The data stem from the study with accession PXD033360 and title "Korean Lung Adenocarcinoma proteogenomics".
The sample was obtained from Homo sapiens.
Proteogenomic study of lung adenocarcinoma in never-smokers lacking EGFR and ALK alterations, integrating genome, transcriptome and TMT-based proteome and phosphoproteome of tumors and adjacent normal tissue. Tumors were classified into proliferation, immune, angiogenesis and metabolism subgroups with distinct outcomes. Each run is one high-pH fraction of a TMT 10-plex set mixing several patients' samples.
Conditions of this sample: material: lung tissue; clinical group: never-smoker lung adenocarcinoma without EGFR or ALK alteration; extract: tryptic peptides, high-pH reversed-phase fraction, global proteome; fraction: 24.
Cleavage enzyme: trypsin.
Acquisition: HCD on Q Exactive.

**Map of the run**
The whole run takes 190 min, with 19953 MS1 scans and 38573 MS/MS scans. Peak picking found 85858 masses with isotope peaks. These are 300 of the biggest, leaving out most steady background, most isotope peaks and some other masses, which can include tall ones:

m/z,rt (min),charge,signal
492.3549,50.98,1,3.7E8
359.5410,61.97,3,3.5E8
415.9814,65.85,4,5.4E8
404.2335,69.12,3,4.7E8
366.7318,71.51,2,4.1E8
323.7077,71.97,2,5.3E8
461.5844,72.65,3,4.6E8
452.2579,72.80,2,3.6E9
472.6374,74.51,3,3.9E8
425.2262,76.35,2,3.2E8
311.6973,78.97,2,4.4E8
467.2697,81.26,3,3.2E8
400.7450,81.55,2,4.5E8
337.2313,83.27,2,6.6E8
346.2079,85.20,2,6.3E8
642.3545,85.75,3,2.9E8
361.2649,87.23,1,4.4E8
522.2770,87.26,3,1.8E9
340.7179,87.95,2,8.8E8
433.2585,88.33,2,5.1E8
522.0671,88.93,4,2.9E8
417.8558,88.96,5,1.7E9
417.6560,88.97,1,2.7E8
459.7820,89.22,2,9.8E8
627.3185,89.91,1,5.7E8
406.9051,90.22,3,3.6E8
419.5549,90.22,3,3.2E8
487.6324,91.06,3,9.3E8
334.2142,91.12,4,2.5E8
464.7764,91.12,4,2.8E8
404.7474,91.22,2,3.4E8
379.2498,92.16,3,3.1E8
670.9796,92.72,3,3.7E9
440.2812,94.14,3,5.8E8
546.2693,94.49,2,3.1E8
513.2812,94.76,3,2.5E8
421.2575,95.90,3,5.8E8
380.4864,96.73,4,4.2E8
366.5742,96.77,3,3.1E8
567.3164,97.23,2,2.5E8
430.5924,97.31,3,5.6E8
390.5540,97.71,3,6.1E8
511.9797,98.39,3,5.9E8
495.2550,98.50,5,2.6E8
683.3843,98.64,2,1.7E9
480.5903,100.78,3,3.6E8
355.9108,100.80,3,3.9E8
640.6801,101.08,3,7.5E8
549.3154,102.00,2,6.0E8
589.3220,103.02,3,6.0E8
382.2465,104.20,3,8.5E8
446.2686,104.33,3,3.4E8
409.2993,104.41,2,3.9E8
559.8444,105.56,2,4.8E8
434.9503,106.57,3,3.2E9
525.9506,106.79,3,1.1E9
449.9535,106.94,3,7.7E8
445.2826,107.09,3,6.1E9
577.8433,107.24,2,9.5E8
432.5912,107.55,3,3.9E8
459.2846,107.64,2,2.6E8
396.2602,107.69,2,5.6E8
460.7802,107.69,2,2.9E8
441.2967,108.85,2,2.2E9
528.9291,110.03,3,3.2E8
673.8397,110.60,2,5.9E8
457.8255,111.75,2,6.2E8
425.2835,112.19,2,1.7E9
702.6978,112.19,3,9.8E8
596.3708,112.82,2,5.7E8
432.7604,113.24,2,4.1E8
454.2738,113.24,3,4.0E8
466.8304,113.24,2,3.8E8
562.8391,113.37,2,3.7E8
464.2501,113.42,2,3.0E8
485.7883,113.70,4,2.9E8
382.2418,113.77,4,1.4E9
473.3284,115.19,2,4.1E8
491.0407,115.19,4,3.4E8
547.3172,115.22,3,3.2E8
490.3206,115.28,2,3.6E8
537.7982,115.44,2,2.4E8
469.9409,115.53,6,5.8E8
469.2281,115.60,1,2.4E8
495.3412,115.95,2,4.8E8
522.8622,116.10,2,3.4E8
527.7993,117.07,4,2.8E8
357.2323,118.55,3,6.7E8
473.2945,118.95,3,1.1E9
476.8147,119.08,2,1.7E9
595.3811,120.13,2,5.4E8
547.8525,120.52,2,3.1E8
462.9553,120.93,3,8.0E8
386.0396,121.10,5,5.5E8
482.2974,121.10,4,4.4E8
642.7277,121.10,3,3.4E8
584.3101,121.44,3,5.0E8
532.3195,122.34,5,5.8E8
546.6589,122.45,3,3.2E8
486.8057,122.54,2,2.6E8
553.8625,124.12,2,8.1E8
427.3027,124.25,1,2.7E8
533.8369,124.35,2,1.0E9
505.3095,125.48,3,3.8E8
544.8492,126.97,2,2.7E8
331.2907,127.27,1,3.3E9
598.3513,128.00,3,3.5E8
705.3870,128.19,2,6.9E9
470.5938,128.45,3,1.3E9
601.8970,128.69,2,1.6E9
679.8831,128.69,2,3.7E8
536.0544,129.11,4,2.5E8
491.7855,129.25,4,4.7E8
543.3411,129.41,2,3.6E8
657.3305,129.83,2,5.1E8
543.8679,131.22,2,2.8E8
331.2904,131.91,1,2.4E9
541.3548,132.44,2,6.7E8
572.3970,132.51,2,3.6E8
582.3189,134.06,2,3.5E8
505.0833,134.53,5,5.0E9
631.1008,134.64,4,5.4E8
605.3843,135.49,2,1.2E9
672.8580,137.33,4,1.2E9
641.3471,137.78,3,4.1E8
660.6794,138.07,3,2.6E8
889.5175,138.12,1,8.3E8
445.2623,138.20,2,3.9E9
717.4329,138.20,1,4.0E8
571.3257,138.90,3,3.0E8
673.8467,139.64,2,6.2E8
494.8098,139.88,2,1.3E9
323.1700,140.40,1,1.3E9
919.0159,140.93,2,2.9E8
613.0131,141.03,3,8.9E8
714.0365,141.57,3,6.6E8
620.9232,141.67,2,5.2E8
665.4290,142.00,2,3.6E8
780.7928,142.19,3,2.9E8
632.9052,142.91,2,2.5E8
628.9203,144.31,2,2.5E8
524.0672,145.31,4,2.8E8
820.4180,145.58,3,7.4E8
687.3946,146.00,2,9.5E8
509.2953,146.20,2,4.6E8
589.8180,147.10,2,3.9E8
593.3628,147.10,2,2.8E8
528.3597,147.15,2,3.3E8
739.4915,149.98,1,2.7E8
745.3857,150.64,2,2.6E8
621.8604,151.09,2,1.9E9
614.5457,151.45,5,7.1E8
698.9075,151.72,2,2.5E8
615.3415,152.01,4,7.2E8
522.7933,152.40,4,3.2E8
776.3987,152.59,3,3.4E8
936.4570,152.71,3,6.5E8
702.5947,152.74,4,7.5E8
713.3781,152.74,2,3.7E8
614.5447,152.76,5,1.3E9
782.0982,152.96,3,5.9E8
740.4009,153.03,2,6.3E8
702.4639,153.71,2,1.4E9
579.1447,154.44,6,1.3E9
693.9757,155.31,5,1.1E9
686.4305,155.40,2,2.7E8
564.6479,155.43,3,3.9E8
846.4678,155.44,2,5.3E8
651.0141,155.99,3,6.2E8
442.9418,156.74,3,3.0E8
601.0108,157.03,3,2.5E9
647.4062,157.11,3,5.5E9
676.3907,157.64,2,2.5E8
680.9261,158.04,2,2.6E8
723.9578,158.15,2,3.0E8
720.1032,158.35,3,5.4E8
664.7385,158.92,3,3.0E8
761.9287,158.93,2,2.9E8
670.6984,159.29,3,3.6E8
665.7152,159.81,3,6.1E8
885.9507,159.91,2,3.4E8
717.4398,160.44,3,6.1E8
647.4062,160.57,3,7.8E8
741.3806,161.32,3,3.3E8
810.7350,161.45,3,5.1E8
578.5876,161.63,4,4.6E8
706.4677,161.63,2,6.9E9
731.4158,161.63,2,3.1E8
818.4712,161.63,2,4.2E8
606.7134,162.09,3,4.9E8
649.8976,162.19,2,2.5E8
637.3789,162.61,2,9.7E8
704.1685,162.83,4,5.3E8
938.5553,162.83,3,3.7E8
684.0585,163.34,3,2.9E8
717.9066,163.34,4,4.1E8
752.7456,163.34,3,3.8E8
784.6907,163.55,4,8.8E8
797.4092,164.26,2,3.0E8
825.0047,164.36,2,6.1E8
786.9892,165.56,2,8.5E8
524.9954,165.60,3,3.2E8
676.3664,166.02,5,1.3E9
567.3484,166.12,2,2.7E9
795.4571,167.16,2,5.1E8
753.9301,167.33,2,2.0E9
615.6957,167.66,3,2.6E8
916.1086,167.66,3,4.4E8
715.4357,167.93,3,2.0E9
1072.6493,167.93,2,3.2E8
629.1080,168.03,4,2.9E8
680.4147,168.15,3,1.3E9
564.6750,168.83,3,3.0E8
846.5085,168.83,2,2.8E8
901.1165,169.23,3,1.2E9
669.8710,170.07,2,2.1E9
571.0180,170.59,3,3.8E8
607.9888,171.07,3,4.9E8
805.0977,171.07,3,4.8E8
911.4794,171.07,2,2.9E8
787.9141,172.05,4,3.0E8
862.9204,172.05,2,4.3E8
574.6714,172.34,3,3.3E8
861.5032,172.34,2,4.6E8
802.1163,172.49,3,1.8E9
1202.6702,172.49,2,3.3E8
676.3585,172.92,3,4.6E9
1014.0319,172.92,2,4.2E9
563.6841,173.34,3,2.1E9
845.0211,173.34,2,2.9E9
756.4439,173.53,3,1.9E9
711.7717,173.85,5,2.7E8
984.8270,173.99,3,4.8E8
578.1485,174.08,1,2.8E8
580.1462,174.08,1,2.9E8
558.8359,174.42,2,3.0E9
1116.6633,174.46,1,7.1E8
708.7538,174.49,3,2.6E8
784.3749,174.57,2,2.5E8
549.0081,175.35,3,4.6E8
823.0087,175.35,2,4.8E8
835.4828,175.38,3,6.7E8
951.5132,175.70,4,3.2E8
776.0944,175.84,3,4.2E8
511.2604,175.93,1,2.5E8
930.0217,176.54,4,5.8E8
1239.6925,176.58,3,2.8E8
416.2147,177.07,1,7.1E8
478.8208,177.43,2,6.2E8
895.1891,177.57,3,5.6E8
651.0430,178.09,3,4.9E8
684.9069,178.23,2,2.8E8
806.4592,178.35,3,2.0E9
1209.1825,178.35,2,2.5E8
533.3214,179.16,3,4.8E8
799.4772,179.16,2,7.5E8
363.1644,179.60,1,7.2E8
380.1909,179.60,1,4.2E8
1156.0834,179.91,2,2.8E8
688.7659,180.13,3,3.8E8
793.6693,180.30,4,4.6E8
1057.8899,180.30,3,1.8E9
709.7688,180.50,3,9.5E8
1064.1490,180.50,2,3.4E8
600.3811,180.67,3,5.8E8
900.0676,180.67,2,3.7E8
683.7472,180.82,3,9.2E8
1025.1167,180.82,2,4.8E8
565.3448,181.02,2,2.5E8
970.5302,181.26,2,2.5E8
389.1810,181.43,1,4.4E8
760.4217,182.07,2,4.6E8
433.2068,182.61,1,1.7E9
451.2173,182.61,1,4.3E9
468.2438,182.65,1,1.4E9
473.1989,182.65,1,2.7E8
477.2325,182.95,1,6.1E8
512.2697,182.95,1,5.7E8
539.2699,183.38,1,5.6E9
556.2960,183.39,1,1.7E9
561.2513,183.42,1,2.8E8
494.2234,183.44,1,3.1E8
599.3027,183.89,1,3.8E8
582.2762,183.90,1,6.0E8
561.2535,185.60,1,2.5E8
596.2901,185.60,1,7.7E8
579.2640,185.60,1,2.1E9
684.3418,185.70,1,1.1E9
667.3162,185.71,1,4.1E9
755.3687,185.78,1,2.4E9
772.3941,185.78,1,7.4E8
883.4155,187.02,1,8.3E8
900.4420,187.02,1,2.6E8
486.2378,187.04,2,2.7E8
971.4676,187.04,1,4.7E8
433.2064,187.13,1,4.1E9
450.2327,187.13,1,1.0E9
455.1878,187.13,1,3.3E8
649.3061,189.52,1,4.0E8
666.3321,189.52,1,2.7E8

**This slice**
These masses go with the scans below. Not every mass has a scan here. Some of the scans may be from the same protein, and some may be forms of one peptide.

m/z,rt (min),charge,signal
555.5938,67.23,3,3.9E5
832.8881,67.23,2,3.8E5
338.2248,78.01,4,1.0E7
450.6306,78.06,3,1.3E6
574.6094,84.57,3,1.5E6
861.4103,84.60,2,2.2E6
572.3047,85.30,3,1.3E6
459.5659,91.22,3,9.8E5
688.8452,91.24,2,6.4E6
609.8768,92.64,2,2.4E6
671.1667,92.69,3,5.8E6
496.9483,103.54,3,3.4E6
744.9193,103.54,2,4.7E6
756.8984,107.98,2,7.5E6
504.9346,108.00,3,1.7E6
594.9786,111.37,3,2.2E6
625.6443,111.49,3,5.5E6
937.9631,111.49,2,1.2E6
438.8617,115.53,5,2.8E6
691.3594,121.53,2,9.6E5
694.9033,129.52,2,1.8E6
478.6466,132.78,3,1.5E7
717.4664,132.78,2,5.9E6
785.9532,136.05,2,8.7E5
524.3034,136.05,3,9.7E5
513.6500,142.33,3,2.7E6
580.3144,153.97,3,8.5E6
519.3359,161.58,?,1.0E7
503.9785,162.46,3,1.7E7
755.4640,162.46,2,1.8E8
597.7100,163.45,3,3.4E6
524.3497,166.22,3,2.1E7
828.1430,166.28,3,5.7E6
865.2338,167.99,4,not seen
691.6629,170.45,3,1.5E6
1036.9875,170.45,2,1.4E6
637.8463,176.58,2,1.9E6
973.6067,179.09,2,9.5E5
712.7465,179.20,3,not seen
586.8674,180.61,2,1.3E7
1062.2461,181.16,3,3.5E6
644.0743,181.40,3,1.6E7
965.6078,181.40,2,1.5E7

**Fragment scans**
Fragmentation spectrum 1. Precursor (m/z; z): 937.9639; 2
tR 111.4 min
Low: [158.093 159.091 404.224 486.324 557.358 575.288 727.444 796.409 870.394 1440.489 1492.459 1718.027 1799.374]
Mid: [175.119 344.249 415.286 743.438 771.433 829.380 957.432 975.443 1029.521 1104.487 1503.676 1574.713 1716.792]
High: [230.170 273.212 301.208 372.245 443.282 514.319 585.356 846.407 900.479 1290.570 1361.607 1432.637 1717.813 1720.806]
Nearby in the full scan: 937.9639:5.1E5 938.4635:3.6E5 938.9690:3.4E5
Fragment assignments:
mz,ion
175.12,y1 +R
404.22,y4 +GTA
575.29,y6 +GN
846.41,y9 +PSS
975.44,y10 +E
1104.49,y11 +E
1290.57,y12 +W
1361.61,y13 +A
1432.64,y14 +A
1503.68,y15 +A
1574.71,y16 +A
301.21,b1 +[+229.1629]-A
372.25,b2 +A
443.28,b3 +A
514.32,b4 +A
585.36,b5 +A
771.43,b6 +W
900.48,b7 +E
1029.52,b8 +E
158.09,y1-NH3
829.38,y9-NH3
957.43,y10-H2O
273.21,a1
344.25,a2
415.29,a3
486.32,a4
557.36,a5
743.44,a6
159.09,imm(W)
230.17,whole tag
Likeliest peptide: [+229.1629]-AAAAAWEEPSSGNGTAR
ID confidence: 0.99
Other candidates: none found

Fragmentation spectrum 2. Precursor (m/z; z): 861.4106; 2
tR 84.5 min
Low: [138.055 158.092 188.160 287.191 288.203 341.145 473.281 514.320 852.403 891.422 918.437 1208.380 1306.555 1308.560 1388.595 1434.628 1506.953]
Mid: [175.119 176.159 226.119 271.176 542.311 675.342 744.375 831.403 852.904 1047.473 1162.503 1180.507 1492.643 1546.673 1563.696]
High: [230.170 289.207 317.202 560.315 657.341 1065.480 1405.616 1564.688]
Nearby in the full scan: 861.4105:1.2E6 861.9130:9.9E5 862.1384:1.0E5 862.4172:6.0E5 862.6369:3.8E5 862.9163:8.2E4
Fragment assignments:
mz,ion
175.12,y1 +R
288.20,y2 +L
473.28,y4 +GQ
560.32,y5 +S
675.34,y6 +D
891.42,y8 +SE
1065.48,y10 +SS
1180.51,y11 +D
1308.56,y12 +Q
1405.62,y13 +P
317.20,b1 +[+229.1629]-S
542.31,b3 +PQ
657.34,b4 +D
744.38,b5 +S
831.40,b6 +S
918.44,b7 +S
1047.47,b8 +E
1162.50,b9 +D
1306.56,b11 +SG
1434.63,b12 +Q
158.09,y1-NH3
271.18,y2-NH3
1388.60,y13-NH3
289.21,a1
514.32,a3
852.40,parent-H2O++
852.90,parent-NH3++
226.12,int(PQ)
341.15,int(PQD)
230.17,whole tag
Likeliest peptide: [+229.1629]-SPQDSSSEDSGQLR
ID confidence: 0.99
Other candidates: none found

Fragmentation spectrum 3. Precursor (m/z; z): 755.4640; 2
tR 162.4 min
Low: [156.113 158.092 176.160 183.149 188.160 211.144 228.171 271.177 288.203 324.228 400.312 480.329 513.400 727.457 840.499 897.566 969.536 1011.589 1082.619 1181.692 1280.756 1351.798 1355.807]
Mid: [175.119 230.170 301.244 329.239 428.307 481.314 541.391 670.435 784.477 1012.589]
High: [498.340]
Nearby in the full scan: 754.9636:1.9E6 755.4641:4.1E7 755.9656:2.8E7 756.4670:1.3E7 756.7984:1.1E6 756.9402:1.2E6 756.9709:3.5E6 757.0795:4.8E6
Fragment assignments:
mz,ion
175.12,y1 +R
288.20,y2 +L
498.34,y4 +PI
840.50,y8
969.54,y9 +E
1082.62,y10 +L
1181.69,y11 +V
329.24,b1 +[+229.1629]-V
428.31,b2 +V
541.39,b3 +L
670.44,b4 +E
727.46,b5 +G
784.48,b6 +G
897.57,b7 +I
1012.59,b8 +D
158.09,y1-NH3
271.18,y2-NH3
480.33,y4-H2O
481.31,y4-NH3
301.24,a1
400.31,a2
513.40,a3
183.15,int(PI-CO)
211.14,int(PI)
324.23,int(PIL)
230.17,whole tag
Likeliest peptide: [+229.1629]-VVLEGGIDPILR
ID confidence: 0.99
Other candidates: none found

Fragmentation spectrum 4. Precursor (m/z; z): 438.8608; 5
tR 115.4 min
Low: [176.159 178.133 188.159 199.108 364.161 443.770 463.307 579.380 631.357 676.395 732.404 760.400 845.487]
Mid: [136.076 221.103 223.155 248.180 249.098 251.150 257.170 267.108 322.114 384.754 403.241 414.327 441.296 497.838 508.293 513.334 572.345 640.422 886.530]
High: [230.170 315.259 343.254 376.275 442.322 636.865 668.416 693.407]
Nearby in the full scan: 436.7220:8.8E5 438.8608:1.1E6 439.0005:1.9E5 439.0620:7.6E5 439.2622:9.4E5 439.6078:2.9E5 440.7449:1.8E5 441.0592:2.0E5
Fragment assignments:
mz,ion
376.28,y1 +K[+229.1629]
513.33,y2 +H
257.17,y2++
676.40,y3 +Y
886.53,y5 +PL
443.77,y5++
572.35,y7++ +TR
636.87,y8++ +E
693.41,y9++ +I
508.29,y10+++ +H
343.25,b1 +[+229.1629]-L
442.32,b2 +V
668.42,b4 +PE
403.24,b5++ +H
315.26,a1
414.33,a2
640.42,a4
223.16,int(HI-CO)
249.10,int(EH-H2O)
251.15,int(HI)
267.11,int(EH)
364.16,int(PEH)
136.08,imm(Y)
230.17,whole tag
Likeliest peptide: [+229.1629]-LVPEHIETRPLYHK[+229.1629]
ID confidence: 0.99
Other candidates: none found

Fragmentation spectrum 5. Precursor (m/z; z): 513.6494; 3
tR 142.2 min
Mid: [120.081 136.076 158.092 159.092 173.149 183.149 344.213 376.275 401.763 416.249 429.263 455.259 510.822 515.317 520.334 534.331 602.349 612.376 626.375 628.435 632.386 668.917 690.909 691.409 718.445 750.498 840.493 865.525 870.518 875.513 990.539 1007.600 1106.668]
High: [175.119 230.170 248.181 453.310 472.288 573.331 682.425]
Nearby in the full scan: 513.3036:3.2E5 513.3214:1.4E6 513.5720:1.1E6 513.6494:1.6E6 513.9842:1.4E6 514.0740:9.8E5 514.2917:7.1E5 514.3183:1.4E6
Fragment assignments:
mz,ion
175.12,y1 +R
472.29,y4 +PSI
682.43,y6 +PL
416.25,b1 +[+229.1629]-W
515.32,b2 +V
602.35,b3 +S
429.26,b5++ +VR
534.33,b7++ +PL
626.38,b9++ +PS
158.09,y1-NH3
455.26,y4-NH3
1007.60,y9-NH3
1106.67,y10-NH3
840.49,b5-NH3
159.09,imm(W)
230.17,whole tag
Likeliest peptide: [+229.1629]-WVSVRPLPSIR
ID confidence: 0.99
Other candidates: none found

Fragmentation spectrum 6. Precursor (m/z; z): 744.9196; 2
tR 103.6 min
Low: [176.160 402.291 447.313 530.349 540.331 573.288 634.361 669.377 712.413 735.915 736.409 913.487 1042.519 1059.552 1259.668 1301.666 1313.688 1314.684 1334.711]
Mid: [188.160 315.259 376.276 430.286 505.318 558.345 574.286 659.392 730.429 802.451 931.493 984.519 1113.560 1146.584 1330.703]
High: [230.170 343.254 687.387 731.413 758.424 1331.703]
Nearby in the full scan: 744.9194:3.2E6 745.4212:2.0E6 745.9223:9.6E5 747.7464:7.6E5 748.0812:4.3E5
Fragment assignments:
mz,ion
376.28,y1 +K[+229.1629]
505.32,y2 +E
634.36,y3 +E
731.41,y4 +P
802.45,y5 +A
931.49,y6 +E
1059.55,y7 +Q
1146.58,y8 +S
343.25,b1 +[+229.1629]-I
430.29,b2 +S
558.35,b3 +Q
687.39,b4 +E
758.42,b5 +A
984.52,b7 +PE
1113.56,b8 +E
913.49,y6-H2O
1042.52,y7-NH3
540.33,b3-H2O
669.38,b4-H2O
315.26,a1
402.29,a2
530.35,a3
659.39,a4
730.43,a5
735.92,parent-H2O++
736.41,parent-NH3++
230.17,whole tag
Likeliest peptide: [+229.1629]-ISQEAPEEK[+229.1629]
ID confidence: 0.99
Other candidates: none found

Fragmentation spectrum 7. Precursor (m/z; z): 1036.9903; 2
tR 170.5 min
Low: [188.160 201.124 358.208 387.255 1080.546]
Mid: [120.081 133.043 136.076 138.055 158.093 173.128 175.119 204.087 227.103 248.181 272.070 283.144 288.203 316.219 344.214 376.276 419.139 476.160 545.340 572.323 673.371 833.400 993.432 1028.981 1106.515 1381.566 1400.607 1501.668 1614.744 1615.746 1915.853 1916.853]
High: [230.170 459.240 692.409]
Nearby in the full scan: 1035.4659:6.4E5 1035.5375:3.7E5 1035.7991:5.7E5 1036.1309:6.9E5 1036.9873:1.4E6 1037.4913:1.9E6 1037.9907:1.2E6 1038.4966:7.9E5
Fragment assignments:
mz,ion
175.12,y1 +R
288.20,y2 +L
545.34,y5 +GLS
692.41,y6 +F
1080.55,y9 +LC[+57.0215]D
1400.61,y11 +C[+57.0215]C[+57.0215]
1501.67,y12 +T
1614.74,y13 +L
344.21,b1 +[+229.1629]-N
459.24,b2 +D
572.32,b3 +L
673.37,b4 +T
833.40,b5 +C[+57.0215]
993.43,b6 +C[+57.0215]
1106.52,b7 +L
1381.57,b9 +C[+57.0215]D
158.09,y1-NH3
358.21,y3-NH3
316.22,a1
173.13,int(LS-CO)
201.12,int(LS)
120.08,imm(F)
133.04,imm(C(cam))
230.17,whole tag
1615.75,y13 iso1
Likeliest peptide: [+229.1629]-NDLTC[+57.0215]C[+57.0215]LC[+57.0215]DFGLSLR
ID confidence: 0.99
Other candidates: none found

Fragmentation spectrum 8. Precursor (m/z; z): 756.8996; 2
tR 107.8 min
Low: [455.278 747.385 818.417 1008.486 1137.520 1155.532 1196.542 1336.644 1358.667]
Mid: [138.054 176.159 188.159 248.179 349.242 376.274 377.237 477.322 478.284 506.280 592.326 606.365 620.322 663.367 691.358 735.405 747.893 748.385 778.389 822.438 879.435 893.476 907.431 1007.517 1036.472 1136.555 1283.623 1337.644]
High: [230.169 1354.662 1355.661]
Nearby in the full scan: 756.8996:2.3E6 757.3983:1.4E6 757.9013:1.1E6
Fragment assignments:
mz,ion
376.27,y1 +K[+229.1629]
477.32,y2 +T
606.37,y3 +E
735.41,y4 +E
822.44,y5 +S
893.48,y6 +A
1007.52,y7 +N
1136.56,y8 +E
377.24,b1 +[+229.1629]-F
506.28,b2 +E
620.32,b3 +N
691.36,b4 +A
778.39,b5 +S
907.43,b6 +E
1036.47,b7 +E
1137.52,b8 +T
349.24,a1
478.28,a2
592.33,a3
663.37,a4
879.44,a6
747.89,parent-H2O++
748.39,parent-NH3++
230.17,whole tag
Likeliest peptide: [+229.1629]-FENASEETK[+229.1629]
ID confidence: 0.99
Other candidates: none found

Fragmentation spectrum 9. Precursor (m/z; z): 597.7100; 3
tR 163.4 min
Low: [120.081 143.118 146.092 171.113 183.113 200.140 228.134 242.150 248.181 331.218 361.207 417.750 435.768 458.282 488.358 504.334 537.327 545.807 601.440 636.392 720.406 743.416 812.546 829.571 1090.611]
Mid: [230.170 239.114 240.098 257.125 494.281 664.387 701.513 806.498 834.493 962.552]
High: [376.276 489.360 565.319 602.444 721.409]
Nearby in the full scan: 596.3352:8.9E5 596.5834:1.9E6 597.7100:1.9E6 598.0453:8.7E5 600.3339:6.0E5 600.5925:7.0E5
Fragment assignments:
mz,ion
376.28,y1 +K[+229.1629]
489.36,y2 +L
602.44,y3 +L
701.51,y4 +V
829.57,y5 +Q
331.22,b1 +[+229.1629]-T
494.28,b2 +Y
565.32,b3 +A
664.39,b4 +V
721.41,b5 +G
834.49,b6 +I
962.55,b7 +Q
1090.61,b8 +Q
812.55,y5-NH3
537.33,a3
636.39,a4
806.50,a6
143.12,int(AV-CO)
171.11,int(AV)
200.14,int(QV-CO)
228.13,int(QV)
242.15,int(IQ)
257.13,int(QQ)
230.17,whole tag
Likeliest peptide: [+229.1629]-TYAVGIQQVLLK[+229.1629]
ID confidence: 0.99
Other candidates: none found

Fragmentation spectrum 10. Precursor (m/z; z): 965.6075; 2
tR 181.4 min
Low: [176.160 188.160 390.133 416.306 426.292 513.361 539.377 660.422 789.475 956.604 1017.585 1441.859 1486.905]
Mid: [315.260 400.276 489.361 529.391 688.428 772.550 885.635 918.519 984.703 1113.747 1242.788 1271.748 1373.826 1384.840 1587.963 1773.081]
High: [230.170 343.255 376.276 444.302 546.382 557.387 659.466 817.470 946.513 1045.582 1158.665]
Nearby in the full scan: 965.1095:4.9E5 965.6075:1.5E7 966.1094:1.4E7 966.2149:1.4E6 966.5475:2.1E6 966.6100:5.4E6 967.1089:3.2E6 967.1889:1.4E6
Fragment assignments:
mz,ion
376.28,y1 +K[+229.1629]
489.36,y2 +L
546.38,y3 +G
659.47,y4 +L
772.55,y5 +L
885.64,y6 +L
984.70,y7 +V
1113.75,y8 +E
1242.79,y9 +E
1373.83,y10 +M
1486.91,y11 +L
1587.96,y12 +T
343.26,b1 +[+229.1629]-L
444.30,b2 +T
557.39,b3 +L
688.43,b4 +M
817.47,b5 +E
946.51,b6 +E
1045.58,b7 +V
1158.67,b8 +L
1271.75,b9 +L
1384.84,b10 +L
1441.86,b11 +G
426.29,b2-H2O
539.38,b3-H2O
315.26,a1
416.31,a2
529.39,a3
789.48,a5
918.52,a6
1017.59,a7
956.60,parent-H2O++
390.13,int(MEE)
230.17,whole tag
Likeliest peptide: [+229.1629]-LTLMEEVLLLGLK[+229.1629]
ID confidence: 0.99
Other candidates: none found

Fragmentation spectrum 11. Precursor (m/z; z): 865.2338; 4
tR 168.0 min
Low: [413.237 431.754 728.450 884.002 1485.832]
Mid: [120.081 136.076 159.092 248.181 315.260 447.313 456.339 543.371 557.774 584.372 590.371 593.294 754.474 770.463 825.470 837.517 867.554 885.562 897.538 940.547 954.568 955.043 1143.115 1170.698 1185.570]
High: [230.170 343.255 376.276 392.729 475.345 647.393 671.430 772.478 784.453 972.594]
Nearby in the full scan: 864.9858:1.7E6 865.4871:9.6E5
Fragment assignments:
mz,ion
376.28,y1 +K[+229.1629]
475.35,y2 +V
590.37,y3 +D
647.39,y4 +G
784.45,y5 +H
392.73,y5++
897.54,y6 +L
1485.83,y11
343.26,b1 +[+229.1629]-I
456.34,b2 +I
543.37,b3 +S
671.43,b4 +Q
772.48,b5 +T
885.56,b6 +L
972.59,b7 +S
1170.70,b9 +PT
754.47,b5-H2O
867.55,b6-H2O
315.26,a1
120.08,imm(F)
159.09,imm(W)
230.17,whole tag
Likeliest peptide: [+229.1629]-IISQTLSPTWNQM[+15.9949]LLFNDLVLHGDVK[+229.1629] at M+1
ID confidence: 0.85
Other candidates: [+229.1629]-IISQTLSPTW[+15.9949]NQMLLFNDLVLHGDVK[+229.1629] at M+1 (0.10)
The site of the modification is ambiguous.

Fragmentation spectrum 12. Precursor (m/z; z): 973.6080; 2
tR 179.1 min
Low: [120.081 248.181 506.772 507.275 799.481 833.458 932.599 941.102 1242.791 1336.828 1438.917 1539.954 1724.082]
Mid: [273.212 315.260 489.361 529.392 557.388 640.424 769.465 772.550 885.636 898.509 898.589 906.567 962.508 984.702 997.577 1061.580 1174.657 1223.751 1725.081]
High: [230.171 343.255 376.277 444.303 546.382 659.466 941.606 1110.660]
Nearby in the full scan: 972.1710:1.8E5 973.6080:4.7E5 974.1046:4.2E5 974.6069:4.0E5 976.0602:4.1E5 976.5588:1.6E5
Against scan 10, this peptide measures about 16.00 Da heavier. Shared peaks include scan 10's y1, y2, y3, y4, y5, y6, y7 and y9. Shifted by that mass: that scan's b5 to 833.46, b6 to 962.51, b7 to 1061.58, b8 to 1174.66.
Fragment assignments:
mz,ion
376.28,y1 +K[+229.1629]
489.36,y2 +L
546.38,y3 +G
659.47,y4 +L
772.55,y5 +L
885.64,y6 +L
984.70,y7 +V
1242.79,y9 +EE
343.26,b1 +[+229.1629]-L
444.30,b2 +T
557.39,b3 +L
833.46,b5 +M[+15.9949]E
962.51,b6 +E
1061.58,b7 +V
1174.66,b8 +L
1438.92,y11-CH4SO
1539.95,y12-CH4SO
640.42,b4-CH4SO
769.47,b5-CH4SO
898.51,b6-CH4SO
997.58,b7-CH4SO
1110.66,b8-CH4SO
1223.75,b9-CH4SO
1336.83,b10-CH4SO
315.26,a1
529.39,a3
941.61,parent-CH4SO++
230.17,whole tag
Likeliest peptide: [+229.1629]-LTLM[+15.9949]EEVLLLGLK[+229.1629]
ID confidence: 0.99
Other candidates: none found

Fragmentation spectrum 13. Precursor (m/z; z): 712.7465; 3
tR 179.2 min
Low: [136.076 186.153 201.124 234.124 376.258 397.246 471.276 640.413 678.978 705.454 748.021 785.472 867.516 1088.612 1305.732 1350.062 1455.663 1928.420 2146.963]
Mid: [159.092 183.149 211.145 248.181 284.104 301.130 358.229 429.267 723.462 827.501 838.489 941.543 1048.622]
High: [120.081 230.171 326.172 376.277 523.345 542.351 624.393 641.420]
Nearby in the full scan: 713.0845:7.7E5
Fragment assignments:
mz,ion
376.28,y1 +K[+229.1629]
523.35,y2 +F
624.39,y3 +T
723.46,y4 +V
838.49,y5 +D
1048.62,y7 +PI
358.23,b1 +[+229.1629]-Q
429.27,b2 +A
542.35,b3 +L
641.42,b4 +V
827.50,b5 +W
941.54,b6 +N
1088.61,b7 +F
705.45,y4-H2O
183.15,int(PI-CO)
201.12,int(VT)
211.15,int(PI)
301.13,int(WN)
326.17,int(PID)
120.08,imm(F)
159.09,imm(W)
230.17,whole tag
Likeliest peptide: [+229.1629]-QALVWNFPIDVTFK[+229.1629]
ID confidence: 0.99
Other candidates: none found

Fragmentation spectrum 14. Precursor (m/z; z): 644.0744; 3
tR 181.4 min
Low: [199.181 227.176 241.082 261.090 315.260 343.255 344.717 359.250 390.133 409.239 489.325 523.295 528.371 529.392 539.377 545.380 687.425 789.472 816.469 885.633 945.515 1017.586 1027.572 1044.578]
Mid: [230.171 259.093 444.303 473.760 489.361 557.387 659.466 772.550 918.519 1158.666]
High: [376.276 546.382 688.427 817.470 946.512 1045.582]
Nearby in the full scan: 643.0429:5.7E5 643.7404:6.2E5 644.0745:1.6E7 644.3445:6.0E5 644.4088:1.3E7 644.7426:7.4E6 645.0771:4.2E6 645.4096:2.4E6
Same neutral mass as scan 10, in a different charge state and at about the same time. Recurring here: scan 10's b7, b8, y1, y2, y3, y4, y5 and y6.
Fragment assignments:
mz,ion
376.28,y1 +K[+229.1629]
489.36,y2 +L
546.38,y3 +G
659.47,y4 +L
772.55,y5 +L
885.63,y6 +L
687.43,y10++
343.26,b1 +[+229.1629]-L
444.30,b2 +T
557.39,b3 +L
688.43,b4 +M
817.47,b5 +E
946.51,b6 +E
1045.58,b7 +V
1158.67,b8 +L
359.25,y1-NH3
528.37,y3-H2O
539.38,b3-H2O
1027.57,b7-H2O
315.26,a1
529.39,a3
789.47,a5
918.52,a6
1017.59,a7
199.18,int(LL-CO)
227.18,int(LL)
241.08,int(EE-H2O)
259.09,int(EE)
261.09,int(ME)
390.13,int(MEE)
230.17,whole tag
Likeliest peptide: [+229.1629]-LTLMEEVLLLGLK[+229.1629]
ID confidence: 0.99
Other candidates: none found

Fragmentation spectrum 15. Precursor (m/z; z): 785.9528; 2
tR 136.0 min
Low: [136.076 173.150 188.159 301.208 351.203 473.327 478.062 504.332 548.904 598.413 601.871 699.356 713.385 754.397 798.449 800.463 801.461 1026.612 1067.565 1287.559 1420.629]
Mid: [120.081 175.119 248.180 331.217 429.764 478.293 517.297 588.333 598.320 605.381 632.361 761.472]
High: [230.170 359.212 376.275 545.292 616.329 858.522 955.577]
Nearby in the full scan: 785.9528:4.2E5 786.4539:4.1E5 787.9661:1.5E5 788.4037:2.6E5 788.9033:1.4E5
Fragment assignments:
mz,ion
376.28,y1 +K[+229.1629]
504.33,y2 +Q
605.38,y3 +T
761.47,y5 +GV
858.52,y6 +P
429.76,y6++
955.58,y7 +P
478.29,y7++
1026.61,y8 +A
359.21,b1 +[+229.1629]-E
545.29,b2 +W
616.33,b3 +A
713.39,b4 +P
1067.57,b8
598.32,b3-H2O
331.22,a1
517.30,a2
588.33,a3
351.20,int(PPGV)
230.17,whole tag
Likeliest peptide: [+229.1629]-EWAPPGVTQK[+229.1629]
ID confidence: 0.99
Other candidates: none found

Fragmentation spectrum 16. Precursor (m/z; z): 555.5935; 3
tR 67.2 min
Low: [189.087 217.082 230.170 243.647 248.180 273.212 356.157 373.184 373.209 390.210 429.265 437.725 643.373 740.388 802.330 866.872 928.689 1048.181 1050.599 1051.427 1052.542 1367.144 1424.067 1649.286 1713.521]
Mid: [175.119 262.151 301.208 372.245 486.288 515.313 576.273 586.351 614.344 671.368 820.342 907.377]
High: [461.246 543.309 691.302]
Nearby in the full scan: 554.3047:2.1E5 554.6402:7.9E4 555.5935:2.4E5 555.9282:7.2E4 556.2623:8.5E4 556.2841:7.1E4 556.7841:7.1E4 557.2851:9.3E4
Fragment assignments:
mz,ion
175.12,y1 +R
262.15,y2 +S
390.21,y3 +Q
461.25,y4 +A
576.27,y5 +D
691.30,y6 +D
820.34,y7 +E
907.38,y8 +S
1051.43,y10 +GS
301.21,b1 +[+229.1629]-A
372.25,b2 +A
429.27,b3 +G
486.29,b4 +G
543.31,b5 +G
614.34,b6 +A
671.37,b7 +G
373.18,y3-NH3
802.33,y7-H2O
740.39,b8-H2O
273.21,a1
515.31,a5
586.35,a6
643.37,a7
189.09,int(SE-CO)
217.08,int(SE)
230.17,whole tag
Likeliest peptide: [+229.1629]-AAGGGAGSSEDDAQSR
ID confidence: 0.99
Other candidates: none found

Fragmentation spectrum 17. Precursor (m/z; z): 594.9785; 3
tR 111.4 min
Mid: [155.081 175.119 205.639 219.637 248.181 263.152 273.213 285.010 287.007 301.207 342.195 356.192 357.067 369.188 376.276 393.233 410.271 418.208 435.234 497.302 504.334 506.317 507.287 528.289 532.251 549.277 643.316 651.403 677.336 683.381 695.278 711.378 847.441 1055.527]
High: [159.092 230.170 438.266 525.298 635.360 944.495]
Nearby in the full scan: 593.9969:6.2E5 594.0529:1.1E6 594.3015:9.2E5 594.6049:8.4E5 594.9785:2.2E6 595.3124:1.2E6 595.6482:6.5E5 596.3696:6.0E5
Fragment assignments:
mz,ion
175.12,y1 +R
435.23,y3 +PY
549.28,y4 +N
677.34,y5 +Q
847.44,y7 +GI
944.50,y8 +P
301.21,b1 +[+229.1629]-A
438.27,b2 +H
219.64,b2++
525.30,b3 +S
263.15,b3++
711.38,b4 +W
356.19,b4++
418.21,y3-NH3
532.25,y4-NH3
1055.53,y9-NH3
507.29,b3-H2O
273.21,a1
410.27,a2
497.30,a3
683.38,a4
155.08,int(PG)
159.09,imm(W)
230.17,whole tag
Likeliest peptide: [+229.1629]-AHSWQPGIQNPYR
ID confidence: 0.99
Other candidates: none found

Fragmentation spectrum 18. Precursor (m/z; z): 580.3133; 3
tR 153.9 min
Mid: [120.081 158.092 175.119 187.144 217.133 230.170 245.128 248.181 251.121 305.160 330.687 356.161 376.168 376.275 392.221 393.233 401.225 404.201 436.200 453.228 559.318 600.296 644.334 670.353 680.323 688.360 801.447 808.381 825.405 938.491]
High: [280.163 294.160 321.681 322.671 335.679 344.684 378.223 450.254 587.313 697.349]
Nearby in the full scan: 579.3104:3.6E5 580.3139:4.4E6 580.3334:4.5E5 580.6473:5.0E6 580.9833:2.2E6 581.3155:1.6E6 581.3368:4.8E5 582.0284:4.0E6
Fragment assignments:
mz,ion
175.12,y1 +R
453.23,y3 +MF
600.30,y4 +F
697.35,y5 +P
825.41,y6 +Q
938.49,y7 +I
393.23,b1 +[+229.1629]-Y
450.25,b2 +G
587.31,b3 +H
294.16,b3++
688.36,b4 +T
344.68,b4++
801.45,b5 +L
401.23,b5++
158.09,y1-NH3
305.16,y2-NH3
436.20,y3-NH3
680.32,y5-NH3
808.38,y6-NH3
670.35,b4-H2O
335.68,b4-H2O++
392.22,b5-H2O++
559.32,a3
217.13,int(PF-CO)
245.13,int(PF)
376.17,int(PFM)
120.08,imm(F)
230.17,whole tag
Likeliest peptide: [+229.1629]-YGHTLIQPFMFR
ID confidence: 0.99
Other candidates: none found

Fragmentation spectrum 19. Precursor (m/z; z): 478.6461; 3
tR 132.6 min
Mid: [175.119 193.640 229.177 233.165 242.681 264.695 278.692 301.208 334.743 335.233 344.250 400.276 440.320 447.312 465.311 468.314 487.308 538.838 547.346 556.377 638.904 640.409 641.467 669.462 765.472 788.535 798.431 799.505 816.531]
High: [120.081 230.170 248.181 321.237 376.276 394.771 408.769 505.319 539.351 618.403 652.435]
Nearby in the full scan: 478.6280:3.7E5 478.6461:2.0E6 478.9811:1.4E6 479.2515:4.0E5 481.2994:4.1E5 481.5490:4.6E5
Fragment assignments:
mz,ion
376.28,y1 +K[+229.1629]
505.32,y2 +E
618.40,y3 +I
765.47,y4 +F
193.64,b1++ +[+229.1629]-R
556.38,b3 +VA
278.69,b3++
669.46,b4 +I
335.23,b4++
816.53,b5 +F
408.77,b5++
465.31,b6++ +I
487.31,y2-H2O
468.31,b2-NH3
539.35,b3-NH3
652.44,b4-NH3
799.51,b5-NH3
641.47,a4
788.54,a5
120.08,imm(F)
230.17,whole tag
Likeliest peptide: [+229.1629]-RVAIFIEK[+229.1629]
ID confidence: 0.99
Other candidates: none found

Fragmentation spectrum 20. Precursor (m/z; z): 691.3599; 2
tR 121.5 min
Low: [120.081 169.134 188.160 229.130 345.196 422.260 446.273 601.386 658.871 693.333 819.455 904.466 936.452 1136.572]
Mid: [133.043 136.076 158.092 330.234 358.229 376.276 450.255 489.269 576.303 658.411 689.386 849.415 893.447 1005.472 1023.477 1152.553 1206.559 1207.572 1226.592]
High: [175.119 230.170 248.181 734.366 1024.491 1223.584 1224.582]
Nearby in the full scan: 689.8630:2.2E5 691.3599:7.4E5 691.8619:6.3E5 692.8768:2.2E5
Fragment assignments:
mz,ion
175.12,y1 +R
446.27,y4 +SLA
693.33,y6 +C[+57.0215]S
893.45,y8 +SI
1024.49,y9 +M
358.23,b1 +[+229.1629]-Q
489.27,b2 +M
576.30,b3 +S
689.39,b4 +I
849.42,b5 +C[+57.0215]
936.45,b6 +S
1023.48,b7 +S
1136.57,b8 +L
158.09,y1-NH3
229.13,y2-NH3
1005.47,b7-H2O
330.23,a1
133.04,imm(C(cam))
230.17,whole tag
Likeliest peptide: [+229.1629]-QMSIC[+57.0215]SSLAR
ID confidence: 0.99
Other candidates: none found

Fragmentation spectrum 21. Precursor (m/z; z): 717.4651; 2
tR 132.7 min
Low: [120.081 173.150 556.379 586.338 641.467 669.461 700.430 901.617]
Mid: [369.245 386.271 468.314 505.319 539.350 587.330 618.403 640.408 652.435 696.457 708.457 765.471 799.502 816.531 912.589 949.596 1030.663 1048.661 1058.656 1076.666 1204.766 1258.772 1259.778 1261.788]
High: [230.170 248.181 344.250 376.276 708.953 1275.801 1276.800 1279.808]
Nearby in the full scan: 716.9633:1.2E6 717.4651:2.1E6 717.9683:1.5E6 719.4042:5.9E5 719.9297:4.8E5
Same neutral mass as scan 19, in a different charge state and at about the same time. Recurring here: that scan's b3, b4, b5, y1, y2, y3 and y4.
Fragment assignments:
mz,ion
376.28,y1 +K[+229.1629]
505.32,y2 +E
618.40,y3 +I
765.47,y4 +F
949.60,y6 +AI
1048.66,y7 +V
386.27,b1 +[+229.1629]-R
556.38,b3 +VA
669.46,b4 +I
816.53,b5 +F
1058.66,b7 +IE
468.31,b2-NH3
539.35,b3-NH3
652.44,b4-NH3
799.50,b5-NH3
912.59,b6-NH3
641.47,a4
1030.66,a7
708.46,parent-H2O++
708.95,parent-NH3++
120.08,imm(F)
230.17,whole tag
Likeliest peptide: [+229.1629]-RVAIFIEK[+229.1629]
ID confidence: 0.99
Other candidates: none found

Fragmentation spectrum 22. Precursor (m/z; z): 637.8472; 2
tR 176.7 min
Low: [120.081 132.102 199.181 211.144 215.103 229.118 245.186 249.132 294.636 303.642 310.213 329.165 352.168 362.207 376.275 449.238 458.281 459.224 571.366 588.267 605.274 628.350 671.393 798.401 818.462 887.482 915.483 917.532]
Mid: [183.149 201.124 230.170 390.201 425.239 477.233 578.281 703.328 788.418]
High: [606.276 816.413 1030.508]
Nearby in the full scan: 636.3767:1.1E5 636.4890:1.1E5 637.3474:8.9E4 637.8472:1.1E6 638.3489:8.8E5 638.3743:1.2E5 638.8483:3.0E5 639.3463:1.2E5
Fragment assignments:
mz,ion
132.10,y1 +I
245.19,y2 +L
390.20,b1 +[+229.1629]-C[+57.0215]
477.23,b2 +S
606.28,b3 +E
703.33,b4 +P
816.41,b5 +L
915.48,b6 +V
1030.51,b7 +D
459.22,b2-H2O
588.27,b3-H2O
798.40,b5-H2O
362.21,a1
449.24,a2
578.28,a3
788.42,a5
887.48,a6
183.15,int(PL-CO)
201.12,int(DL-CO)
211.14,int(PL)
215.10,int(VD)
229.12,int(DL)
310.21,int(PLV)
425.24,int(PLVD)
230.17,whole tag
Likeliest peptide: [+229.1629]-C[+57.0215]SEPLVDLI
ID confidence: 0.99
Other candidates: none found

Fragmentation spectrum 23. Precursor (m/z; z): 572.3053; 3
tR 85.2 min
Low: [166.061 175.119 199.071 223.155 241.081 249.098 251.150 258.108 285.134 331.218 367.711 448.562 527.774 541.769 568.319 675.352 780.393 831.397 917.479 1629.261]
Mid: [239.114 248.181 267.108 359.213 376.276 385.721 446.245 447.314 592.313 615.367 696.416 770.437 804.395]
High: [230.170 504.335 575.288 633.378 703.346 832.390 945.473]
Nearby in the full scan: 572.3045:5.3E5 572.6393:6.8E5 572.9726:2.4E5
Fragment assignments:
mz,ion
376.28,y1 +K[+229.1629]
447.31,y2 +A
504.34,y3 +G
633.38,y4 +E
770.44,y5 +H
385.72,y5++
359.21,b1 +[+229.1629]-E
446.25,b2 +S
575.29,b3 +E
703.35,b4 +Q
832.39,b5 +E
945.47,b6 +L
541.77,b7++ +H
615.37,y4-H2O
331.22,a1
675.35,a4
804.40,a5
917.48,a6
223.16,int(LH-CO)
239.11,int(HE-CO)
249.10,int(HE-H2O)
251.15,int(LH)
258.11,int(EQ)
267.11,int(HE)
230.17,whole tag
Likeliest peptide: [+229.1629]-ESEQELHEGAK[+229.1629]
ID confidence: 0.99
Other candidates: none found

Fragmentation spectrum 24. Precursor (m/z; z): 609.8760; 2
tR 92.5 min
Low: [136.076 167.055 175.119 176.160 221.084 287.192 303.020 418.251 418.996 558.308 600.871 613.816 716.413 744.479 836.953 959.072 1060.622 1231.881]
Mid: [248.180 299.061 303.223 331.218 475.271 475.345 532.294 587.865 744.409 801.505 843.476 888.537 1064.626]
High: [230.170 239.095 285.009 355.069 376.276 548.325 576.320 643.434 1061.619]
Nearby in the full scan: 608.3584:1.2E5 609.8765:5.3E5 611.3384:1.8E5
Fragment assignments:
mz,ion
376.28,y1 +K[+229.1629]
475.35,y2 +V
643.43,y4 +PA
744.48,y5 +T
801.51,y6 +G
888.54,y7 +S
331.22,b1 +[+229.1629]-T
418.25,b2 +S
475.27,b3 +G
576.32,b4 +T
744.41,b6 +PA
843.48,b7 +V
558.31,b4-H2O
303.22,a1
548.33,a4
716.41,a6
600.87,parent-H2O++
230.17,whole tag
Likeliest peptide: [+229.1629]-TSGTPAVK[+229.1629]
ID confidence: 0.99
Other candidates: none found

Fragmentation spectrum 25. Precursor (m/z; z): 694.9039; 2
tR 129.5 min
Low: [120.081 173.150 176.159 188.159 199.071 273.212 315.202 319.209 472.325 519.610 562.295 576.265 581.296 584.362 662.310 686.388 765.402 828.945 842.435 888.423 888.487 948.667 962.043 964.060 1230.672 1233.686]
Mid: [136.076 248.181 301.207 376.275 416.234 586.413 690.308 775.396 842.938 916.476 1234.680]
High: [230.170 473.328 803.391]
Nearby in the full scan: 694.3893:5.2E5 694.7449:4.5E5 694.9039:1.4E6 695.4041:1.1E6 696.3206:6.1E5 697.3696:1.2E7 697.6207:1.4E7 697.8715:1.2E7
Fragment assignments:
mz,ion
376.28,y1 +K[+229.1629]
473.33,y2 +P
586.41,y3 +L
301.21,b1 +[+229.1629]-A
416.23,b2 +D
576.27,b3 +C[+57.0215]
690.31,b4 +N
803.39,b5 +L
916.48,b6 +L
273.21,a1
662.31,a4
775.40,a5
888.49,a6
686.39,parent-NH3++
230.17,whole tag
Likeliest peptide: [+229.1629]-ADC[+57.0215]NLLPK[+229.1629]
ID confidence: 0.99
Other candidates: none found

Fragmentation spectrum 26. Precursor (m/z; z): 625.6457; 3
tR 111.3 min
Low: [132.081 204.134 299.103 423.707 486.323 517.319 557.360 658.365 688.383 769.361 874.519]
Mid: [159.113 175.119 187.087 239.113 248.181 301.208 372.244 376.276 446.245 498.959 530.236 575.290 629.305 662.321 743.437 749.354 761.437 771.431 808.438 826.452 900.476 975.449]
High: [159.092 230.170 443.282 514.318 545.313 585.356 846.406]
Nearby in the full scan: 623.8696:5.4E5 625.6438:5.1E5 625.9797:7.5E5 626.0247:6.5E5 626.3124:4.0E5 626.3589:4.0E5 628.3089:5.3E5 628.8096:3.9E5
The same neutral mass as scan 1, at another charge and at about the same time. The peaks in common include that scan's b4, b5, b6, b7, y1, y6, y9 and y10.
Fragment assignments:
mz,ion
175.12,y1 +R
575.29,y6
662.32,y7 +S
749.35,y8 +S
846.41,y9 +P
423.71,y9++
975.45,y10 +E
301.21,b1 +[+229.1629]-A
372.24,b2 +A
443.28,b3 +A
514.32,b4 +A
585.36,b5 +A
771.43,b6 +W
900.48,b7 +E
486.32,a4
557.36,a5
743.44,a6
159.09,imm(W)
230.17,whole tag
Likeliest peptide: [+229.1629]-AAAAAWEEPSSGNGTAR
ID confidence: 0.99
Other candidates: none found

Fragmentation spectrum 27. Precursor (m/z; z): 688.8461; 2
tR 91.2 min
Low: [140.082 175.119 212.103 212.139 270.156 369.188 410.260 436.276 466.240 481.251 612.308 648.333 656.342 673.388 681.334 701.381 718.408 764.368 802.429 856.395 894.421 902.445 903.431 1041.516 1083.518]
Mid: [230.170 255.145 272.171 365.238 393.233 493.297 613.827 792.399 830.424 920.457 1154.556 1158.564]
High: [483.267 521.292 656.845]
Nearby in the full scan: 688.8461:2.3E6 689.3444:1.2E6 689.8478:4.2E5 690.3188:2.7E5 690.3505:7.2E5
Fragment assignments:
mz,ion
175.12,y1 +R
272.17,y2 +P
483.27,y4 +PN
612.31,y5 +E
856.40,y7 +PM[+15.9949]
393.23,b1 +[+229.1629]-Y
521.29,b2 +Q
894.42,b5 +PM[+15.9949]E
255.15,y2-NH3
369.19,y3-NH3
466.24,y4-NH3
792.40,y7-CH4SO
920.46,y8-CH4SO
701.38,b4-CH4SO
830.42,b5-CH4SO
1041.52,b7-CH4SO
365.24,a1
493.30,a2
656.85,parent-CH4SO++
230.17,whole tag
Likeliest peptide: [+229.1629]-YQPM[+15.9949]EPNPR
ID confidence: 0.99
Other candidates: none found

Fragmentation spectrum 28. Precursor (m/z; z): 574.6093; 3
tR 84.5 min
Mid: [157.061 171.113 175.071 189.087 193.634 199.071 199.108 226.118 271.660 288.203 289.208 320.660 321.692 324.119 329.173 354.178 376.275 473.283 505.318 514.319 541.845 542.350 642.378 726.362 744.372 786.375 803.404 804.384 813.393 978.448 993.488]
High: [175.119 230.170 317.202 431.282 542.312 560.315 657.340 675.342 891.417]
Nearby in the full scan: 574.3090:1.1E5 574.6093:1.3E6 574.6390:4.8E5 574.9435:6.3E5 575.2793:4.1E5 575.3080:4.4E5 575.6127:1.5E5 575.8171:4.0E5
The same neutral mass as scan 2, at another charge and at about the same time. Shared peaks include scan 2's b4, b5, y1, y2, y4, y5, y6 and y8.
Fragment assignments:
mz,ion
175.12,y1 +R
288.20,y2 +L
473.28,y4 +GQ
560.32,y5 +S
675.34,y6 +D
804.38,y7 +E
891.42,y8 +S
978.45,y9 +S
317.20,b1 +[+229.1629]-S
542.31,b3 +PQ
657.34,b4 +D
744.37,b5 +S
329.17,y6-H2O++
786.38,y7-H2O
726.36,b5-H2O
813.39,b6-H2O
289.21,a1
514.32,a3
157.06,int(SS-H2O)
175.07,int(SS)
226.12,int(PQ)
230.17,whole tag
Likeliest peptide: [+229.1629]-SPQDSSSEDSGQLR
ID confidence: 0.99
Other candidates: none found

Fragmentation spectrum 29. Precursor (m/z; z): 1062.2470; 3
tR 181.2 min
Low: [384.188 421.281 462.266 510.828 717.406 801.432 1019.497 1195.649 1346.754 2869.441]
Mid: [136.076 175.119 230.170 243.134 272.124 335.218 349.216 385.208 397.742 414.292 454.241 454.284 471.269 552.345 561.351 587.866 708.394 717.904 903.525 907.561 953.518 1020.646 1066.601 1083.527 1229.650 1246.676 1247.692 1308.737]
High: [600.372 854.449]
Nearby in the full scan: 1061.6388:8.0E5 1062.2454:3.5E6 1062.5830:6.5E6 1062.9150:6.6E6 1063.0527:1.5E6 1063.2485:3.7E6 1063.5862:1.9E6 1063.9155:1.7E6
Fragment assignments:
mz,ion
175.12,y1 +R
471.27,y5
854.45,y9
953.52,y10 +V
1066.60,y11 +L
1195.65,y12 +E
1308.74,y13 +L
414.29,b2 +[+229.1629]-LA
600.37,b3 +W
907.56,b6 +PPL
1020.65,b7 +L
454.24,y5-NH3
243.13,int(LE)
384.19,int(PSAQ)
421.28,int(PPLL)
136.08,imm(Y)
230.17,whole tag
Likeliest peptide: [+229.1629]-LAWPPLLTADSGYYVLELVPSAQPGAAR
ID confidence: 0.90
Other candidates: none found

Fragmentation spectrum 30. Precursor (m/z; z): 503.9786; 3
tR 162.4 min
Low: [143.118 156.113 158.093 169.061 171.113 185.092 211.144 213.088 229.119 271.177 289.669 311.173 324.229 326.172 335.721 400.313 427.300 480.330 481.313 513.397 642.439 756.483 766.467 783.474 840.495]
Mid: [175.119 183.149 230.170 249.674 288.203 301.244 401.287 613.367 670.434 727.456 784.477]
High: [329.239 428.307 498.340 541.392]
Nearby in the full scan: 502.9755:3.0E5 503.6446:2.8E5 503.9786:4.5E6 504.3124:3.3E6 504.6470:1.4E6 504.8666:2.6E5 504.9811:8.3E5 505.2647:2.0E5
The same neutral mass as scan 3, at another charge and at about the same time. Recurring here: scan 3's b3, b4, b5, b6, y1, y2, y4 and y8.
Fragment assignments:
mz,ion
175.12,y1 +R
288.20,y2 +L
401.29,y3 +I
498.34,y4 +P
249.67,y4++
613.37,y5 +D
783.47,y7 +GI
840.50,y8 +G
329.24,b1 +[+229.1629]-V
428.31,b2 +V
541.39,b3 +L
670.43,b4 +E
727.46,b5 +G
784.48,b6 +G
158.09,y1-NH3
271.18,y2-NH3
480.33,y4-H2O
481.31,y4-NH3
766.47,b6-H2O
301.24,a1
400.31,a2
513.40,a3
642.44,a4
756.48,a6
143.12,int(GI-CO)
171.11,int(GI)
183.15,int(PI-CO)
185.09,int(DP-CO)
211.14,int(PI)
213.09,int(DP)
229.12,int(ID)
324.23,int(PIL)
326.17,int(IDP)
230.17,whole tag
Likeliest peptide: [+229.1629]-VVLEGGIDPILR
ID confidence: 0.99
Other candidates: none found

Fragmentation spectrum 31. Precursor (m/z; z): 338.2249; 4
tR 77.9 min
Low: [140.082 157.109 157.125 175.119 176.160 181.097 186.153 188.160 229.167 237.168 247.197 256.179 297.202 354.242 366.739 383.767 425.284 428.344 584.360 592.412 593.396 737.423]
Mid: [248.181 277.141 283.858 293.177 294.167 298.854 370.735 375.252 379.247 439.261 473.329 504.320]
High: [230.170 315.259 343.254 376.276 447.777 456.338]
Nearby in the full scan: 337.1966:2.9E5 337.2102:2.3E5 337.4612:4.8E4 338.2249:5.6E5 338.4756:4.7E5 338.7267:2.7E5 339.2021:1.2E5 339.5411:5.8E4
Fragment assignments:
mz,ion
376.28,y1 +K[+229.1629]
473.33,y2 +P
237.17,y2++
379.25,y4++ +RQ
447.78,y5++ +H
298.85,y5+++
504.32,y6++ +L
343.25,b1 +[+229.1629]-L
456.34,b2 +L
593.40,b3 +H
297.20,b3++
375.25,b4++ +R
584.36,y3-NH3
370.74,y4-NH3++
439.26,y5-NH3++
366.74,b4-NH3++
315.26,a1
428.34,a2
294.17,int(HR)
230.17,whole tag
Likeliest peptide: [+229.1629]-LLHRQPK[+229.1629]
ID confidence: 0.99
Other candidates: none found

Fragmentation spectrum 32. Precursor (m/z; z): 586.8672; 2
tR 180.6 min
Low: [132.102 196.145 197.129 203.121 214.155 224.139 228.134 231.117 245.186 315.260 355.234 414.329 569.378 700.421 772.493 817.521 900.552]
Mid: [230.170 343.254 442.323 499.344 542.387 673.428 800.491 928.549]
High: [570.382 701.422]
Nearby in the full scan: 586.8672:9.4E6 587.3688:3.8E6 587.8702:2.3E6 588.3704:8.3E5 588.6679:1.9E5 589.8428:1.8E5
Fragment assignments:
mz,ion
132.10,y1 +I
245.19,y2 +I
343.25,b1 +[+229.1629]-I
442.32,b2 +V
499.34,b3 +G
570.38,b4 +A
701.42,b5 +M
800.49,b6 +V
928.55,b7 +Q
355.23,y3-H2O
315.26,a1
414.33,a2
542.39,a4
673.43,a5
772.49,a6
900.55,a7
203.12,int(MV-CO)
228.13,int(VQ)
231.12,int(MV)
230.17,whole tag
Likeliest peptide: [+229.1629]-IVGAMVQII
ID confidence: 0.99
Other candidates: none found

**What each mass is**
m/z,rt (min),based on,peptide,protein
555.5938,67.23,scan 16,[+229.1629]-AAGGGAGSSEDDAQSR,GOLPH3
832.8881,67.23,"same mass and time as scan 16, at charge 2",[+229.1629]-AAGGGAGSSEDDAQSR,GOLPH3
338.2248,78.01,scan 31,[+229.1629]-LLHRQPK[+229.1629],EIF2S2
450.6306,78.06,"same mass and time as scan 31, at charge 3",[+229.1629]-LLHRQPK[+229.1629],EIF2S2
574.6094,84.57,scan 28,[+229.1629]-SPQDSSSEDSGQLR,FER1L6
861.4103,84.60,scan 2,[+229.1629]-SPQDSSSEDSGQLR,FER1L6
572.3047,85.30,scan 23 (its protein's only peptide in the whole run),[+229.1629]-ESEQELHEGAK[+229.1629],ZNFX1 (rests on one peptide)
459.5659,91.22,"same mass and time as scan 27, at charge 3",[+229.1629]-YQPM[+15.9949]EPNPR,MPO
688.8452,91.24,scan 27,[+229.1629]-YQPM[+15.9949]EPNPR,MPO
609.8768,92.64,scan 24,[+229.1629]-TSGTPAVK[+229.1629],SH3PXD2A
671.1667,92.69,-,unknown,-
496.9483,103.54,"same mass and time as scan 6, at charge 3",[+229.1629]-ISQEAPEEK[+229.1629],FER1L6
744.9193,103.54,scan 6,[+229.1629]-ISQEAPEEK[+229.1629],FER1L6
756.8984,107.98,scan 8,[+229.1629]-FENASEETK[+229.1629],FER1L6
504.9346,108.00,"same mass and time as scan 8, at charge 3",[+229.1629]-FENASEETK[+229.1629],FER1L6
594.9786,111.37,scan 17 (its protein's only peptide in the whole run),[+229.1629]-AHSWQPGIQNPYR,EHBP1L1 (rests on one peptide)
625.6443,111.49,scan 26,[+229.1629]-AAAAAWEEPSSGNGTAR,RCC2
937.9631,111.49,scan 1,[+229.1629]-AAAAAWEEPSSGNGTAR,RCC2
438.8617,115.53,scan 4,[+229.1629]-LVPEHIETRPLYHK[+229.1629],FER1L6
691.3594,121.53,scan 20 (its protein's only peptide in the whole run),[+229.1629]-QMSIC[+57.0215]SSLAR,BPNT1 (rests on one peptide)
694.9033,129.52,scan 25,[+229.1629]-ADC[+57.0215]NLLPK[+229.1629],CLIC1 (or a close relative)
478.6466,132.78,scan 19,[+229.1629]-RVAIFIEK[+229.1629],RCC2
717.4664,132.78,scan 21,[+229.1629]-RVAIFIEK[+229.1629],RCC2
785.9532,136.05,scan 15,[+229.1629]-EWAPPGVTQK[+229.1629],LMCD1
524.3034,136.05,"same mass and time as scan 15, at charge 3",[+229.1629]-EWAPPGVTQK[+229.1629],LMCD1
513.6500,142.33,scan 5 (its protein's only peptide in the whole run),[+229.1629]-WVSVRPLPSIR,ZC3H7B (rests on one peptide)
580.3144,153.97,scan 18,[+229.1629]-YGHTLIQPFMFR,MPO
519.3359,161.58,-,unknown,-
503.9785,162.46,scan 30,[+229.1629]-VVLEGGIDPILR,MPO
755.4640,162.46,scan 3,[+229.1629]-VVLEGGIDPILR,MPO
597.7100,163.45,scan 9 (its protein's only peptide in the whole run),[+229.1629]-TYAVGIQQVLLK[+229.1629],IPO8 (rests on one peptide)
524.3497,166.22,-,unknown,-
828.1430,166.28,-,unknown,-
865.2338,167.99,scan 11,[+229.1629]-IISQTLSPTWNQM[+15.9949]LLFNDLVLHGDVK[+229.1629] at M+1 (site uncertain),FER1L6
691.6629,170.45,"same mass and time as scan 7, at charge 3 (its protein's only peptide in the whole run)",[+229.1629]-NDLTC[+57.0215]C[+57.0215]LC[+57.0215]DFGLSLR,TGFBR2 (rests on one peptide)
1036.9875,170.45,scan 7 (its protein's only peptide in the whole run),[+229.1629]-NDLTC[+57.0215]C[+57.0215]LC[+57.0215]DFGLSLR,TGFBR2 (rests on one peptide)
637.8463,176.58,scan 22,[+229.1629]-C[+57.0215]SEPLVDLI,LMCD1
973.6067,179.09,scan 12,[+229.1629]-LTLM[+15.9949]EEVLLLGLK[+229.1629],GOLPH3 (or a close relative)
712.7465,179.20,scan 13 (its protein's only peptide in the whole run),[+229.1629]-QALVWNFPIDVTFK[+229.1629],B9D1 (rests on one peptide)
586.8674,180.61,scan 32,[+229.1629]-IVGAMVQII,MPO
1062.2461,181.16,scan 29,[+229.1629]-LAWPPLLTADSGYYVLELVPSAQPGAAR,VWA1
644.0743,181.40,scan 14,[+229.1629]-LTLMEEVLLLGLK[+229.1629],GOLPH3 (or a close relative)
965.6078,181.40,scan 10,[+229.1629]-LTLMEEVLLLGLK[+229.1629],GOLPH3 (or a close relative)

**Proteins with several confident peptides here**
- Scans 1, 19, 21 and 26: 2 peptides of Protein RCC2 (RCC2, Q9P258). These scans cover residues 6-22 and 311-318 of its 522 residues.
- Scans 2, 4, 6, 8, 11 and 28: 5 peptides of Fer-1-like protein 6 (FER1L6, Q2WGJ9). These scans cover residues 620-628, 864-889, 1330-1343, 1545-1558 and 1733-1741 of its 1857 residues.
- Scans 3, 18, 27, 30 and 32: 4 peptides of Myeloperoxidase (MPO, P05164). These scans cover residues 449-457, 500-511, 516-524 and 537-548 of its 745 residues.
- Scans 10, 12, 14 and 16: 2 peptides of Golgi phosphoprotein 3 (GOLPH3, Q9H4A6). These scans cover residues 28-43 and 60-72 of its 298 residues. 1 of the peptides could also come from a close relative.
- Scans 15 and 22: 2 peptides of LIM and cysteine-rich domains protein 1 (LMCD1, Q9NZU5). These scans cover residues 119-128 and 278-286 of its 365 residues.